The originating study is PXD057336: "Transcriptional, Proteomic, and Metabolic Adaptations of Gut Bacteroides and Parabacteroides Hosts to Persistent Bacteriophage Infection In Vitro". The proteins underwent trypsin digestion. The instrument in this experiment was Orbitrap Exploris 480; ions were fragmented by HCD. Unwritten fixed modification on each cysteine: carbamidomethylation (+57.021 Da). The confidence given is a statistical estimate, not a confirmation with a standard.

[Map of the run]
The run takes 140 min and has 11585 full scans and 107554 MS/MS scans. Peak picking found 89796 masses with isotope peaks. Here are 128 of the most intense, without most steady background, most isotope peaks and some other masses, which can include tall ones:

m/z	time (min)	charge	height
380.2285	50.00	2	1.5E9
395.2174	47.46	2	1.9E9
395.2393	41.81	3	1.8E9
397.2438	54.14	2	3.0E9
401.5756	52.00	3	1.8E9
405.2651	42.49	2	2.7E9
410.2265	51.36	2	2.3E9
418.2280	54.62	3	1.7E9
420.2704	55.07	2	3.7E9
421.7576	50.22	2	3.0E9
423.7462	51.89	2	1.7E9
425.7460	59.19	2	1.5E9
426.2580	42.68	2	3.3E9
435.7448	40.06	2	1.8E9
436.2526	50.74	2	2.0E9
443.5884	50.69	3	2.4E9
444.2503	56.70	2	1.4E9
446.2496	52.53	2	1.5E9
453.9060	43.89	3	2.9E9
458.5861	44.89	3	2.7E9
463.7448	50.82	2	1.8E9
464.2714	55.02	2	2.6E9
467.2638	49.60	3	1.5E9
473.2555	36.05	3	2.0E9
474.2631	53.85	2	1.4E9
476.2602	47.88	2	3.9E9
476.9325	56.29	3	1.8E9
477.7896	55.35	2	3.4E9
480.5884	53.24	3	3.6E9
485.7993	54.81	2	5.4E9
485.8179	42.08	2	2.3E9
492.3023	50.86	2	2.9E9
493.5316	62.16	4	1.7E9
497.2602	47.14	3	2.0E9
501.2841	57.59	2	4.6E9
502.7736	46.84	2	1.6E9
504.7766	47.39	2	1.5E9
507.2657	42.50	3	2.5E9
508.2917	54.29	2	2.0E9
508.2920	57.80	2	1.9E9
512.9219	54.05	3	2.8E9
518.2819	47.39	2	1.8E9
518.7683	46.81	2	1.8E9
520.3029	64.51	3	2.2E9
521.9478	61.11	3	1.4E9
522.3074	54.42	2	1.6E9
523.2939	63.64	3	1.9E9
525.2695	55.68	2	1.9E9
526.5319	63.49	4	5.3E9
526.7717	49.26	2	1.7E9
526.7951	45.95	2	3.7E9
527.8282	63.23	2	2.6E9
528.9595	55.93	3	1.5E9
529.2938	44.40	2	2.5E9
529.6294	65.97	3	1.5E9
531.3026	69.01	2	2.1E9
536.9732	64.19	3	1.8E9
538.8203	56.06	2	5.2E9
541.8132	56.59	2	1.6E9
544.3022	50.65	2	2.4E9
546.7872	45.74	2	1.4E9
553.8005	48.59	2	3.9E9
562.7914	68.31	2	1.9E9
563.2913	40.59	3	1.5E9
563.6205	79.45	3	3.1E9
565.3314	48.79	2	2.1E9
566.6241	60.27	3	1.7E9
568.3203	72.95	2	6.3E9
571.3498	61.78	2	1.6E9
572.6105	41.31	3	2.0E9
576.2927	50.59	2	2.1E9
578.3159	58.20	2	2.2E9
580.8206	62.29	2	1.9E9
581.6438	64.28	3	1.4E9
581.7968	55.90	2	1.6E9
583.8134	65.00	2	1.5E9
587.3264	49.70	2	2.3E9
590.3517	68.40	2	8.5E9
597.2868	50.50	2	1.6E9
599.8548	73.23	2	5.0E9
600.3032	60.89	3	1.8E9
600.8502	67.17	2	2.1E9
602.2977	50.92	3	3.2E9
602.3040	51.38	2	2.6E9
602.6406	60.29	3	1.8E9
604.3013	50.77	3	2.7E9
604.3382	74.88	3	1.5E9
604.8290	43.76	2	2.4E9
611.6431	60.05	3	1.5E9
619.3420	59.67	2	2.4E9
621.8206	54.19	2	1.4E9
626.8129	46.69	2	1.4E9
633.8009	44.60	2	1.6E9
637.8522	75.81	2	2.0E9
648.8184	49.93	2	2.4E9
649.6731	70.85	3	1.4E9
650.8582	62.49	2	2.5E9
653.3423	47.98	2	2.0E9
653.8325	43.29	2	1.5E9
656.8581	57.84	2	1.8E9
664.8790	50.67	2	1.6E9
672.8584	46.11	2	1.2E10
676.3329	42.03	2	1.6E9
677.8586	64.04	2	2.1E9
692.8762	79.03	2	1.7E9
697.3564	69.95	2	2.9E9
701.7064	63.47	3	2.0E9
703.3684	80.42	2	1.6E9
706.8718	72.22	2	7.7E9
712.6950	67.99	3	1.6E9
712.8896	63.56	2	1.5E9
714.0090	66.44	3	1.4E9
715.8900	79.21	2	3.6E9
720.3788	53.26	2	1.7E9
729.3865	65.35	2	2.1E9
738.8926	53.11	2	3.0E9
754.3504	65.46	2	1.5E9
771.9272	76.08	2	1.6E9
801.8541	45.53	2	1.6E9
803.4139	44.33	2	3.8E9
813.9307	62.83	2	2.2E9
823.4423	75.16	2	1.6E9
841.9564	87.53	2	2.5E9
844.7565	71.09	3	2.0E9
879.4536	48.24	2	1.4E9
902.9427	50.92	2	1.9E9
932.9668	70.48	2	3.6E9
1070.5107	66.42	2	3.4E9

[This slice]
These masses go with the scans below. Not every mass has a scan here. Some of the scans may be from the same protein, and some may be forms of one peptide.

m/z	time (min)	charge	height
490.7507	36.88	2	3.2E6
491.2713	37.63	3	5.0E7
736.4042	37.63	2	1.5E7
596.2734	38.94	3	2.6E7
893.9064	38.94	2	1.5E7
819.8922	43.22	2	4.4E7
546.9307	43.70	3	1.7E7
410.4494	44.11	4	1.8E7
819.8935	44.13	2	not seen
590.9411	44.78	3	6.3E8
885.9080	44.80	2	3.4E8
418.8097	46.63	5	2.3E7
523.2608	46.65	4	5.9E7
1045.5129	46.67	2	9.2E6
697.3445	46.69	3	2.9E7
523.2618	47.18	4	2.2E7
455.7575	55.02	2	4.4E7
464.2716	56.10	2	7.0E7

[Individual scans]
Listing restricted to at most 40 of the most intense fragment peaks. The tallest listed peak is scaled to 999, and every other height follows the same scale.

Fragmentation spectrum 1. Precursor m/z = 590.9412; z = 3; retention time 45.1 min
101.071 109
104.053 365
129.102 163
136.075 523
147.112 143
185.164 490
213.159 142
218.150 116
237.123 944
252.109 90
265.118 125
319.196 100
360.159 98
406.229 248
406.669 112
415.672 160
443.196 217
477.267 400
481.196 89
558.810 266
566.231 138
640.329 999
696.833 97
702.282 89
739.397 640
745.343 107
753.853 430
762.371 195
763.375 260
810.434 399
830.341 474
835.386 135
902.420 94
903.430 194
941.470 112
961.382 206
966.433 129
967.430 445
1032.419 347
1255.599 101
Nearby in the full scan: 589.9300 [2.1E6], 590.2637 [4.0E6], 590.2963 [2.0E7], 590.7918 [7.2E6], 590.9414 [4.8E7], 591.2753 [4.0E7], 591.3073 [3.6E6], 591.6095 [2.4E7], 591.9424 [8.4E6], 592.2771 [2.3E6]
What each peak is:
101.071: imm. Q
104.053: imm. M
129.102: y(1)-H2O
136.075: imm. Y
147.112: y(1)
218.150: y(2)
237.123: a(2)
252.109: internal GGH
265.118: b(2)
319.196: y(3)
406.229: y(4)
406.669: b(8)-H2O^2
415.672: b(8)^2
477.267: y(5)
481.196: b(9)^2
640.329: y(6)
696.833: y(13)^2
702.282: b(7)
739.397: y(7)
745.343: y(15)-NH3^2
753.853: y(15)^2
810.434: y(8)
830.341: b(8)
835.386: y(16)^2
941.470: y(9)
961.382: b(9)
1032.419: b(10)
1255.599: y(12)
Putative peptide: TYGGHGEQMAVYASTAK (99%)
Source protein: Malate dehydrogenase (DW712_09055, A0A414LDH9, Bacteroides intestinalis)

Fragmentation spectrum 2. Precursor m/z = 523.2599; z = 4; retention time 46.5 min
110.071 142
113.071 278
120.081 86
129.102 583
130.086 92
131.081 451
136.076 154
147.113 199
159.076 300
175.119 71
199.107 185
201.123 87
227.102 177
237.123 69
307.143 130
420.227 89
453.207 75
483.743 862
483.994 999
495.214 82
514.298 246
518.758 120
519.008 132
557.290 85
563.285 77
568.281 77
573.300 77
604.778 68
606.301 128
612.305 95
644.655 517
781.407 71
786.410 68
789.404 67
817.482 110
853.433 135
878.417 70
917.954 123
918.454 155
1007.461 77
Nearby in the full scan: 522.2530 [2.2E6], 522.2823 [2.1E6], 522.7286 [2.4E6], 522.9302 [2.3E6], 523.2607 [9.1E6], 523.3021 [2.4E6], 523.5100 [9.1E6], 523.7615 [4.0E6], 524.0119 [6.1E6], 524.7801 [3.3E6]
What each peak is:
110.071: imm. H
129.102: y(1)-H2O
130.086: y(1)-NH3
131.081: a(2)
136.076: imm. Y
147.113: y(1)
159.076: b(2)
307.143: y(2)
420.227: y(3)
483.743: y(16)^4
483.994: y(16)^4 13C
518.758: precursor-H2O^4
519.008: precursor-NH3^4
557.290: y(4)
568.281: y(9)^2
612.305: y(15)^3
644.655: y(16)^3
853.433: y(14)^2
878.417: y(7)
917.954: y(15)^2
918.454: y(15)^2 13C
1007.461: y(8)
Putative peptide: GTPEEEAKLKESYAHLCK (99%)
Source protein: Malate dehydrogenase (DW712_09055, A0A414LDH9, Bacteroides intestinalis)

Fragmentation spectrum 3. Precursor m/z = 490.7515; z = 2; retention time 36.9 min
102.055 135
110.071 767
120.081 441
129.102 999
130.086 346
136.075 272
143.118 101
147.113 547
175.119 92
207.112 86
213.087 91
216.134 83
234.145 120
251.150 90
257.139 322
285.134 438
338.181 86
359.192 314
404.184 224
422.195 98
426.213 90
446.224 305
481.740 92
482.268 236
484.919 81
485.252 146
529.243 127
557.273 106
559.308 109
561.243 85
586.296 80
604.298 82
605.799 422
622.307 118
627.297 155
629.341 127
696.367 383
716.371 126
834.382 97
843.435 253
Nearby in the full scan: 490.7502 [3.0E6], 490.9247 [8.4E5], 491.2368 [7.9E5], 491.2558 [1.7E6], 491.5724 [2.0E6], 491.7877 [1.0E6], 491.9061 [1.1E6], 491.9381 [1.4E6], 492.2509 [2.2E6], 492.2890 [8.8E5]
What each peak is:
110.071: imm. H
120.081: imm. F
129.102: y(1)-H2O
130.086: y(1)-NH3
147.113: y(1)
213.087: internal PD
251.150: internal HI
257.139: a(2)
285.134: b(2)
338.181: internal HIS
359.192: y(3)
404.184: b(3)-H2O
422.195: b(3)
446.224: y(4)
481.740: precursor-H2O^2
485.252: internal FHIS
559.308: y(5)
604.298: b(5)-H2O
622.307: b(5)
696.367: y(6)
834.382: b(7)
843.435: y(7)
Putative peptide: HFHISPDK (99%)
Source protein: Malate dehydrogenase (DW712_09055, A0A414LDH9, Bacteroides intestinalis)
Further peaks fit a co-eluting peptide: RPVEFSKETYSK, charge 3, m/z 490.92; its peaks: y(2) 234.145, b(4) 482.268, y(5) 627.297, b(5) 629.341, b(6) 716.371

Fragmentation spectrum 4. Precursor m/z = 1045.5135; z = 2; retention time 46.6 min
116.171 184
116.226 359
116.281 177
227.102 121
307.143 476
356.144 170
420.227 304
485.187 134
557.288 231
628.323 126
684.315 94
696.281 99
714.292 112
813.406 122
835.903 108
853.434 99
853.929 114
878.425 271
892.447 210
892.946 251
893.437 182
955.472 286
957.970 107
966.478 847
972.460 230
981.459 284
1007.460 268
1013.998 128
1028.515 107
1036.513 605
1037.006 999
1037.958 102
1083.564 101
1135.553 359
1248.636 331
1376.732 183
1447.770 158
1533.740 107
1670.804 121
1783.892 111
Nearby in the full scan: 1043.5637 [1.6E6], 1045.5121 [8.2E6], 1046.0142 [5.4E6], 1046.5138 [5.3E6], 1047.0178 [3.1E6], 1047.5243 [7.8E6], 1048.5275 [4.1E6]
Same neutral mass as scan 2, in a different charge state and at about the same time. Shared peaks include that scan's y(2), y(3), y(4), y(7), y(8) and y(14)^2.
What each peak is:
227.102: internal PE
307.143: y(2)
356.144: internal PEE
420.227: y(3)
485.187: internal PEEE
557.288: y(4)
628.323: y(5)
684.315: internal PEEEAK
696.281: b(7)-H2O
714.292: b(7)
835.903: b(15)^2
853.434: y(14)^2
853.929: y(14)^2 13C
878.425: y(7)
892.447: b(16)^2
892.946: b(16)^2 13C
955.472: b(9)
957.970: y(16)-NH3^2
966.478: y(16)^2
972.460: b(17)^2
1007.460: y(8)
1036.513: precursor-H2O^2
1037.006: precursor-NH3^2
1083.564: b(10)
1135.553: y(9)
1248.636: y(10)
1376.732: y(11)
1447.770: y(12)
1533.740: b(14)
1670.804: b(15)
1783.892: b(16)
Putative peptide: GTPEEEAKLKESYAHLCK (99%)
Source protein: Malate dehydrogenase (DW712_09055, A0A414LDH9, Bacteroides intestinalis)

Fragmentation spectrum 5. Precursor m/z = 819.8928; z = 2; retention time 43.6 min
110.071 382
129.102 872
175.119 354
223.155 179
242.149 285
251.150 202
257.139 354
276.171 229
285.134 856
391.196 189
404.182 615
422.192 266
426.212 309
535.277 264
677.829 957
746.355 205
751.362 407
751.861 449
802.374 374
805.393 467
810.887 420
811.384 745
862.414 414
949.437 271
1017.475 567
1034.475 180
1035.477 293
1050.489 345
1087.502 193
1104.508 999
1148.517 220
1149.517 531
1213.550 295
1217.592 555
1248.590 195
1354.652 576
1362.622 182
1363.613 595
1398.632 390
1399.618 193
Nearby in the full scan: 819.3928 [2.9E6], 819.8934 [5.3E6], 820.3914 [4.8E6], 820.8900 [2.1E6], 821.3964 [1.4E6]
Against scan 3, this peptide measures about 658.28 Da heavier. Shared peaks include scan 3's b(2) and b(3). Shifted by that mass: scan 3's y(1) to 805.393 (y(6) here), y(3) to 1017.475 (y(8) here), y(4) to 1104.508 (y(9) here), y(5) to 1217.592 (y(10) here), y(6) to 1354.652 (y(11) here).
What each peak is:
110.071: imm. H
175.119: y(1)
223.155: internal HI-CO
251.150: internal HI
257.139: a(2)
285.134: b(2)
404.182: b(3)-H2O
422.192: b(3)
535.277: b(4)
677.829: y(11)^2
751.362: y(12)^2
751.861: y(12)^2 13C
805.393: y(6)
810.887: precursor-H2O^2
811.384: precursor-NH3^2
1017.475: y(8)
1104.508: y(9)
1217.592: y(10)
1354.652: y(11)
Putative peptide: HFHISPDKVENCR (99%)
Source protein: Malate dehydrogenase (DW712_09055, A0A414LDH9, Bacteroides intestinalis)

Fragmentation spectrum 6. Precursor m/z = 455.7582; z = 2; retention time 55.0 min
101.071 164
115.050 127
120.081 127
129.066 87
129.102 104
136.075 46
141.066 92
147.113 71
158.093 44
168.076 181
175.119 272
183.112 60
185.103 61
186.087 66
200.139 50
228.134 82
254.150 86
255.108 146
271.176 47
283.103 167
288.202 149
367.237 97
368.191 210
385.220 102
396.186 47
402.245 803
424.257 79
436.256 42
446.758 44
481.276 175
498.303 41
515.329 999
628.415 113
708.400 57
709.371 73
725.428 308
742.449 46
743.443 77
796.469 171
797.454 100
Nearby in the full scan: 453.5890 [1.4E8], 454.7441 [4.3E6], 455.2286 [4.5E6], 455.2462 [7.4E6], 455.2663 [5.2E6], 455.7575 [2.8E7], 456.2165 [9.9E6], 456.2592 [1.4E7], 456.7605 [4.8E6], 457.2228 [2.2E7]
What each peak is:
101.071: internal GA-CO
115.050: b(2)
129.066: internal GA
158.093: a(3)
168.076: b(3)-H2O
175.119: y(1)
186.087: b(3)
200.139: internal IN-CO
228.134: internal IN
255.108: a(4)
271.176: y(2)-NH3
283.103: b(4)
288.202: y(2)
368.191: a(5)
385.220: y(3)-NH3
396.186: b(5)
402.245: y(3)
446.758: precursor-H2O^2
498.303: y(4)-NH3
515.329: y(4)
628.415: y(5)
708.400: y(6)-NH3
725.428: y(6)
796.469: y(7)
Putative peptide: GGAN[-17.0265]IINLR (75%)
Source protein: Malate dehydrogenase (DW712_09055, A0A414LDH9, Bacteroides intestinalis), if the peptide is right

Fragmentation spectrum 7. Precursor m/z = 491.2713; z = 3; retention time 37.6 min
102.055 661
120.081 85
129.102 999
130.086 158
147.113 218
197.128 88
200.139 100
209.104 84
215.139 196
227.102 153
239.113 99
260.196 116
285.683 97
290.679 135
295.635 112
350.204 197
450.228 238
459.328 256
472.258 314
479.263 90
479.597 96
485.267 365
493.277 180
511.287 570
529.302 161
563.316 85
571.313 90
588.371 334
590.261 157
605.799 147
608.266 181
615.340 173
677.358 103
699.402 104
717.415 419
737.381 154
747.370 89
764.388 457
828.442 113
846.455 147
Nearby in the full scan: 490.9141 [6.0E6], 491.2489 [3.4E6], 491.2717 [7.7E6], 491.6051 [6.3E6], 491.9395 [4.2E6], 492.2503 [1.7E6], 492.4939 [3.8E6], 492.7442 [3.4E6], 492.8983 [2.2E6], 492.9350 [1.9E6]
What each peak is:
102.055: a(1)
129.102: y(1)-H2O
130.086: y(1)-NH3
147.113: y(1)
200.139: internal AK
215.139: a(2)
227.102: internal PE
260.196: y(2)
285.683: y(5)-H2O^2
350.204: y(6)-H2O^2
459.328: y(4)
472.258: y(8)^2
485.267: precursor-H2O^3
511.287: b(5)-H2O
529.302: b(5)
588.371: y(5)
615.340: y(11)^2
699.402: y(6)-H2O
717.415: y(6)
737.381: b(7)-H2O
828.442: y(7)-H2O
846.455: y(7)
Putative peptide: ELKGTPEEEAKLK (99%)
Source protein: Malate dehydrogenase (DW712_09055, A0A414LDH9, Bacteroides intestinalis)
Further peaks fit a co-eluting peptide: HTPGNTVSNLSSTR, charge 3, m/z 490.91; its peaks: b(2) 239.113, y(4) 450.228, y(5) 563.316, y(6) 677.358, y(7) 764.388

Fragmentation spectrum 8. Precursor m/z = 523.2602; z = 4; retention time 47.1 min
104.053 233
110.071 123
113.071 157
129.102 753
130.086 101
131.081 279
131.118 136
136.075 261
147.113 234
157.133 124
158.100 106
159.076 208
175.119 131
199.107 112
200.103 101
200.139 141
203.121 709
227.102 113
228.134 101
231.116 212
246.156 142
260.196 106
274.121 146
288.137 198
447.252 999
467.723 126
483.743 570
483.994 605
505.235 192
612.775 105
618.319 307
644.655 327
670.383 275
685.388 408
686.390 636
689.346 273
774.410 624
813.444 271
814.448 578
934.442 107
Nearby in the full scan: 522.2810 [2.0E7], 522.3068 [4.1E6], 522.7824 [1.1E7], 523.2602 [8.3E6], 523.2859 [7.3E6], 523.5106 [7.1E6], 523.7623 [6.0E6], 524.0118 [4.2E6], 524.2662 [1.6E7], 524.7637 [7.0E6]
The same precursor as scan 2. Recurring here: scan 2's b(2), y(1), y(16)^3 and y(16)^4.
What each peak is:
110.071: imm. H
129.102: y(1)-H2O
130.086: y(1)-NH3
131.081: a(2)
136.075: imm. Y
147.113: y(1)
159.076: b(2)
228.134: a(3)
483.743: y(16)^4
483.994: y(16)^4 13C
644.655: y(16)^3
Putative peptide: GTPEEEAKLKESYAHLCK (60%)
Source protein: Malate dehydrogenase (DW712_09055, A0A414LDH9, Bacteroides intestinalis), if the peptide is right

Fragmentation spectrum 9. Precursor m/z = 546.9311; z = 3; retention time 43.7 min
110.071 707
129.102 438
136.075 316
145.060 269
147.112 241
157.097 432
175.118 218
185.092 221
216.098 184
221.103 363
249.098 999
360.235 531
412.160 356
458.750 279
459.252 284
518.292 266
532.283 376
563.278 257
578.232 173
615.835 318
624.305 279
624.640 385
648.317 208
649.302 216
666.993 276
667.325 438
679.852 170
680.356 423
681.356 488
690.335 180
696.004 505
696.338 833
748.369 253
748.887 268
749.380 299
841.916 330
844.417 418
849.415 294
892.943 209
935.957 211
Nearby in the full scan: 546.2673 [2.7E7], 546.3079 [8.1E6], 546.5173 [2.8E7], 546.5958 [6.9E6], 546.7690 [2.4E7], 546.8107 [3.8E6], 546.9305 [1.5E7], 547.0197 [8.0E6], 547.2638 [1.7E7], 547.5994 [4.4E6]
What each peak is:
110.071: imm. H
175.118: y(1)
578.232: y(4)
Putative peptide: HFHISPDKVENCR (60%)
Source protein: Malate dehydrogenase (DW712_09055, A0A414LDH9, Bacteroides intestinalis), if the peptide is right

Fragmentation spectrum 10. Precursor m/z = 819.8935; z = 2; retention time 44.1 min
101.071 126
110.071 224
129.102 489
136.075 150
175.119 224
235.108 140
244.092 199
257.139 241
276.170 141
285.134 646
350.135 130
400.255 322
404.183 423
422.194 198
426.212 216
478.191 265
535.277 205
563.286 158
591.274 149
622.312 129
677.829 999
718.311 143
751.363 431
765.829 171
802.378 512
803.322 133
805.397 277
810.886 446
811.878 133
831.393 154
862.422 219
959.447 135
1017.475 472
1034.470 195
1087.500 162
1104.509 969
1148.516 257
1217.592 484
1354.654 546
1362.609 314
Same precursor as scan 5. Recurring here: that scan's y(1), y(6), y(8), y(9), y(10), y(11), y(11)^2 and y(12)^2.
What each peak is:
110.071: imm. H
175.119: y(1)
244.092: internal EN
257.139: a(2)
285.134: b(2)
404.183: b(3)-H2O
422.194: b(3)
535.277: b(4)
622.312: b(5)
677.829: y(11)^2
751.363: y(12)^2
805.397: y(6)
810.886: precursor-H2O^2
1017.475: y(8)
1104.509: y(9)
1217.592: y(10)
1354.654: y(11)
Putative peptide: HFHISPDKVENCR (99%)
Source protein: Malate dehydrogenase (DW712_09055, A0A414LDH9, Bacteroides intestinalis)

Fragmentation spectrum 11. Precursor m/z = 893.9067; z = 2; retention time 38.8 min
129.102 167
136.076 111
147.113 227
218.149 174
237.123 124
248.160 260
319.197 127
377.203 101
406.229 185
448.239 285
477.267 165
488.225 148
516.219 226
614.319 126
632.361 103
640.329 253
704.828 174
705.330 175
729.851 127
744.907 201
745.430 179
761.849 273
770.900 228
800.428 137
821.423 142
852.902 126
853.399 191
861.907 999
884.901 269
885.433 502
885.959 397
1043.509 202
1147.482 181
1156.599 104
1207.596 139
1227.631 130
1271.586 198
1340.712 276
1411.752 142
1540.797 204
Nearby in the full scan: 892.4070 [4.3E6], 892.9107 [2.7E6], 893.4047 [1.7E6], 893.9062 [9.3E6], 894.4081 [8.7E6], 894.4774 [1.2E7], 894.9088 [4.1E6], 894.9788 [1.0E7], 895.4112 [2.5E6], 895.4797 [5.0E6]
Relative to scan 1, the neutral mass is about 16.00 Da heavier. The peaks in common include scan 1's y(1), y(2), y(3), y(4), y(5) and y(6). Moved by the same mass, divided by the ion's charge: scan 1's y(12) to 1271.586, y(13)^2 to 704.828, y(15)^2 to 761.849.
What each peak is:
129.102: y(1)-H2O
136.076: imm. Y
147.113: y(1)
218.149: y(2)
237.123: a(2)
319.197: y(3)
406.229: y(4)
477.267: y(5)
488.225: a(5)
516.219: b(5)
640.329: y(6)
704.828: y(13)^2
705.330: y(13)^2 13C
729.851: y(15)-CH4SO^2
761.849: y(15)^2
861.907: precursor-CH4SO^2
884.901: precursor-H2O^2
1147.482: b(11)
1207.596: y(12)-CH4SO
1271.586: y(12)
Putative peptide: TYGGHGEQM[+15.9949]AVYASTAK (99%)
Source protein: Malate dehydrogenase (DW712_09055, A0A414LDH9, Bacteroides intestinalis)
Further peaks fit a co-eluting peptide: VAETRKDQDIAIAETK, charge 2, m/z 894.48; its peaks: y(2) 248.160, y(3) 377.203, y(4) 448.239, y(6) 632.361, b(7) 800.428, b(9) 1043.509, b(10) 1156.599, b(11) 1227.631, b(12) 1340.712, b(13) 1411.752, b(14) 1540.797

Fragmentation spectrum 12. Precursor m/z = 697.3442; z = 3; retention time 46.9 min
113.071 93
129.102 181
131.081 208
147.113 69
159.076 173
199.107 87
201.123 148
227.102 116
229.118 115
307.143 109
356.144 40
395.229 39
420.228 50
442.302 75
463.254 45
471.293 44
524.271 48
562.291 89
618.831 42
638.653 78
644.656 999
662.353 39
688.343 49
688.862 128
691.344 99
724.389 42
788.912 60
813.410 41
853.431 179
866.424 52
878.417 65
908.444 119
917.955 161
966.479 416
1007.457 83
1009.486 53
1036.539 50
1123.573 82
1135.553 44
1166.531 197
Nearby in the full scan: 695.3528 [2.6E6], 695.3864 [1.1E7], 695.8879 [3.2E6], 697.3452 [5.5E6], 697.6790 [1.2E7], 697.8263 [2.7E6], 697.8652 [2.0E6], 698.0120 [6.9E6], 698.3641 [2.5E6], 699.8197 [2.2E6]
The same neutral mass as scan 2, in a different charge state and at about the same time. Recurring here: that scan's y(1), y(2), y(3), y(7), y(8), y(14)^2, y(15)^2 and y(16)^3.
What each peak is:
129.102: y(1)-H2O
131.081: a(2)
147.113: y(1)
159.076: b(2)
307.143: y(2)
356.144: internal PEE
420.228: y(3)
644.656: y(16)^3
691.344: precursor-H2O^3
724.389: y(12)^2
788.912: y(13)^2
853.431: y(14)^2
878.417: y(7)
917.955: y(15)^2
966.479: y(16)^2
1007.457: y(8)
1135.553: y(9)
Putative peptide: GTPEEEAKLKESYAHLCK (99%)
Source protein: Malate dehydrogenase (DW712_09055, A0A414LDH9, Bacteroides intestinalis)

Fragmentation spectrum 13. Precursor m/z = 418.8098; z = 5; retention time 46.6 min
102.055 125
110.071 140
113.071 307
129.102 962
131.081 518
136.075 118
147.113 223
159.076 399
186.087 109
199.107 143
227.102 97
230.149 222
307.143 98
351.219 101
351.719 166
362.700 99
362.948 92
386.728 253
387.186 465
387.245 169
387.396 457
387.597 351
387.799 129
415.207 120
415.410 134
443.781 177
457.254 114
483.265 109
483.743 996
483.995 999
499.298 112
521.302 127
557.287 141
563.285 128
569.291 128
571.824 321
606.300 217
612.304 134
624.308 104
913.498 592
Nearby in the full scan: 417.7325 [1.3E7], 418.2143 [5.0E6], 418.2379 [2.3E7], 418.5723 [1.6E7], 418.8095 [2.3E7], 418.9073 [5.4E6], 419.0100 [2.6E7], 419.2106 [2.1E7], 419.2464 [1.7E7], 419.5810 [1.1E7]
The same neutral mass as scan 12, at another charge and at about the same time. Recurring here: that scan's b(2), y(1) and y(2).
What each peak is:
102.055: imm. E
110.071: imm. H
129.102: y(1)-H2O
131.081: a(2)
136.075: imm. Y
147.113: y(1)
159.076: b(2)
307.143: y(2)
415.207: precursor-H2O^5
415.410: precursor-H2O^5 13C
483.265: y(12)^3
557.287: y(4)
569.291: y(14)^3
612.304: y(15)^3
Putative peptide: GTPEEEAKLKESYAHLCK (90%)
Source protein: Malate dehydrogenase (DW712_09055, A0A414LDH9, Bacteroides intestinalis)

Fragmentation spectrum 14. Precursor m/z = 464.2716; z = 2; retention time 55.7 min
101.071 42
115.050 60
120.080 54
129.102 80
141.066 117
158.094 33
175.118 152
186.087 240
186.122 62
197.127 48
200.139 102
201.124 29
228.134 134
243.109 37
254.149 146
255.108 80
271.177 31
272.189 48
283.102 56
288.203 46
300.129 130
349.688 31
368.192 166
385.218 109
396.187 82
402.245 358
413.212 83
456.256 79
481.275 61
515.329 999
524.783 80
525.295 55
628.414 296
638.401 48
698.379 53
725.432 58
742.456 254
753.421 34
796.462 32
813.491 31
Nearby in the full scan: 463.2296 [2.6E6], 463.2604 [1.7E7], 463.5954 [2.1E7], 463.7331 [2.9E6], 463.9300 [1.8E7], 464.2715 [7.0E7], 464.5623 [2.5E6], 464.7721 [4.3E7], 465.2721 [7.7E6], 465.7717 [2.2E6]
What each peak is:
115.050: b(2)
158.094: a(3)
175.118: y(1)
186.087: b(3)
200.139: internal NI-CO
228.134: internal NI
243.109: internal GAN
271.177: y(2)-NH3
283.102: b(4)-NH3
288.203: y(2)
300.129: b(4)
385.218: y(3)-NH3
396.187: b(5)-NH3
402.245: y(3)
413.212: b(5)
515.329: y(4)
628.414: y(5)
725.432: y(6)-NH3
742.456: y(6)
753.421: b(8)
796.462: y(7)-NH3
813.491: y(7)
Putative peptide: GGANIINLR (99%)
Source protein: Malate dehydrogenase (DW712_09055, A0A414LDH9, Bacteroides intestinalis)

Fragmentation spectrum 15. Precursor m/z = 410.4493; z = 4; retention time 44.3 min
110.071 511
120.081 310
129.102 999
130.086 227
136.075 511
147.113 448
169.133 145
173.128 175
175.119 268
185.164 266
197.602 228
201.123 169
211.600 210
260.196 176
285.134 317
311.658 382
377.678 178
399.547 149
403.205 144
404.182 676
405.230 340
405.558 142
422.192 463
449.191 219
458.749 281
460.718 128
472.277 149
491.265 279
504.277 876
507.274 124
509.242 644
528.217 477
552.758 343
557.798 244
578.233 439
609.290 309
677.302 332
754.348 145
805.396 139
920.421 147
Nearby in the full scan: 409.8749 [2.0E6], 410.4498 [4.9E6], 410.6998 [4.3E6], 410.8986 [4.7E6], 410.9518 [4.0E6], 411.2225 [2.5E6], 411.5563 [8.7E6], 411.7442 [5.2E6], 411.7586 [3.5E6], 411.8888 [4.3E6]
Same neutral mass as scan 5, at another charge. The peaks in common include that scan's b(2), b(3), y(1) and y(6).
What each peak is:
110.071: imm. H
120.081: imm. F
173.128: internal IS-CO
175.119: y(1)
201.123: internal IS
211.600: b(3)^2
285.134: b(2)
311.658: b(5)^2
403.205: y(6)^2
404.182: b(3)-H2O
422.192: b(3)
449.191: y(3)
460.718: y(7)^2
509.242: y(8)^2
552.758: y(9)^2
578.233: y(4)
677.302: y(5)
805.396: y(6)
920.421: y(7)
Putative peptide: HFHISPDKVENCR (99%)
Source protein: Malate dehydrogenase (DW712_09055, A0A414LDH9, Bacteroides intestinalis)

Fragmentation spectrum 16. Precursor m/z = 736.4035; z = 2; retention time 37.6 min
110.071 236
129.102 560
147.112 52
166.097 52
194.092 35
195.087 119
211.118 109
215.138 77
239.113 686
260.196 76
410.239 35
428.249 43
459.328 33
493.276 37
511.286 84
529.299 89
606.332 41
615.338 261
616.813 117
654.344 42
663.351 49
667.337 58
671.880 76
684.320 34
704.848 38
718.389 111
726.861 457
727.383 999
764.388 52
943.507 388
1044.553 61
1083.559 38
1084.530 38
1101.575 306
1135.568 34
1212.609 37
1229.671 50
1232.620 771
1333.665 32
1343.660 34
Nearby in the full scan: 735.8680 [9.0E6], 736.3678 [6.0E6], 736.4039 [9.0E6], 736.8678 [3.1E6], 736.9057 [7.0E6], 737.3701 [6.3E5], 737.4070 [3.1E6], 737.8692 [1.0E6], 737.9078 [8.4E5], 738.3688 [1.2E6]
The same neutral mass as scan 7, in a different charge state and at about the same time. Shared peaks include scan 7's b(5), y(1), y(2), y(4) and y(11)^2.
What each peak is:
129.102: y(1)-H2O
147.112: y(1)
215.138: a(2)
260.196: y(2)
410.239: b(4)-H2O
428.249: b(4)
459.328: y(4)
511.286: b(5)-H2O
529.299: b(5)
606.332: y(11)-H2O^2
615.338: y(11)^2
654.344: b(12)-H2O^2
663.351: b(12)^2
671.880: y(12)^2
684.320: internal PEEEAK
943.507: y(8)
1044.553: y(9)
1083.559: y(10)-H2O
1101.575: y(10)
1212.609: b(11)
1229.671: y(11)
Putative peptide: ELKGTPEEEAKLK (99%)
Source protein: Malate dehydrogenase (DW712_09055, A0A414LDH9, Bacteroides intestinalis)
Further peaks fit a co-eluting peptide: HTPGNTVSNLSSTR, charge 2, m/z 735.87; its peaks: b(2) 239.113, y(7) 764.388, y(11) 1135.568, y(12) 1232.620, y(13) 1333.665

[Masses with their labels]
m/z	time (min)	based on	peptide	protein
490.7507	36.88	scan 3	HFHISPDK	Malate dehydrogenase (A0A414LDH9)
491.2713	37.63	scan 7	ELKGTPEEEAKLK	Malate dehydrogenase (A0A414LDH9)
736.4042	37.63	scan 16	ELKGTPEEEAKLK	Malate dehydrogenase (A0A414LDH9)
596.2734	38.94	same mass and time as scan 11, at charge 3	TYGGHGEQM[+15.9949]AVYASTAK	Malate dehydrogenase (A0A414LDH9)
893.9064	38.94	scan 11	TYGGHGEQM[+15.9949]AVYASTAK	Malate dehydrogenase (A0A414LDH9)
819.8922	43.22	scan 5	HFHISPDKVENCR	Malate dehydrogenase (A0A414LDH9)
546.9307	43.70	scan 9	HFHISPDKVENCR (uncertain)	Malate dehydrogenase (A0A414LDH9), if the peptide is right
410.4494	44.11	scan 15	HFHISPDKVENCR	Malate dehydrogenase (A0A414LDH9)
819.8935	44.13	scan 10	HFHISPDKVENCR	Malate dehydrogenase (A0A414LDH9)
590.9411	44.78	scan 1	TYGGHGEQMAVYASTAK	Malate dehydrogenase (A0A414LDH9)
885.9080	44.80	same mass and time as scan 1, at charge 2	TYGGHGEQMAVYASTAK	Malate dehydrogenase (A0A414LDH9)
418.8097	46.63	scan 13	GTPEEEAKLKESYAHLCK	Malate dehydrogenase (A0A414LDH9)
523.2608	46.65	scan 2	GTPEEEAKLKESYAHLCK	Malate dehydrogenase (A0A414LDH9)
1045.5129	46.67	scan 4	GTPEEEAKLKESYAHLCK	Malate dehydrogenase (A0A414LDH9)
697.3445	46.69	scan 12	GTPEEEAKLKESYAHLCK	Malate dehydrogenase (A0A414LDH9)
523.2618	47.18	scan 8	GTPEEEAKLKESYAHLCK (uncertain)	Malate dehydrogenase (A0A414LDH9), if the peptide is right
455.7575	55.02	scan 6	GGAN[-17.0265]IINLR (uncertain)	Malate dehydrogenase (A0A414LDH9), if the peptide is right
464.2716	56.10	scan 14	GGANIINLR	Malate dehydrogenase (A0A414LDH9)

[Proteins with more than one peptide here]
- Scans 1, 2, 3, 4, 5, 7, 10, 11, 12, 13, 14, 15 and 16: 6 peptides of Malate dehydrogenase (DW712_09055, A0A414LDH9, Bacteroides intestinalis). These scans cover residues 163-192, 222-230 and 288-308 of its 333 residues. Scans 6, 8 and 9 may belong here too.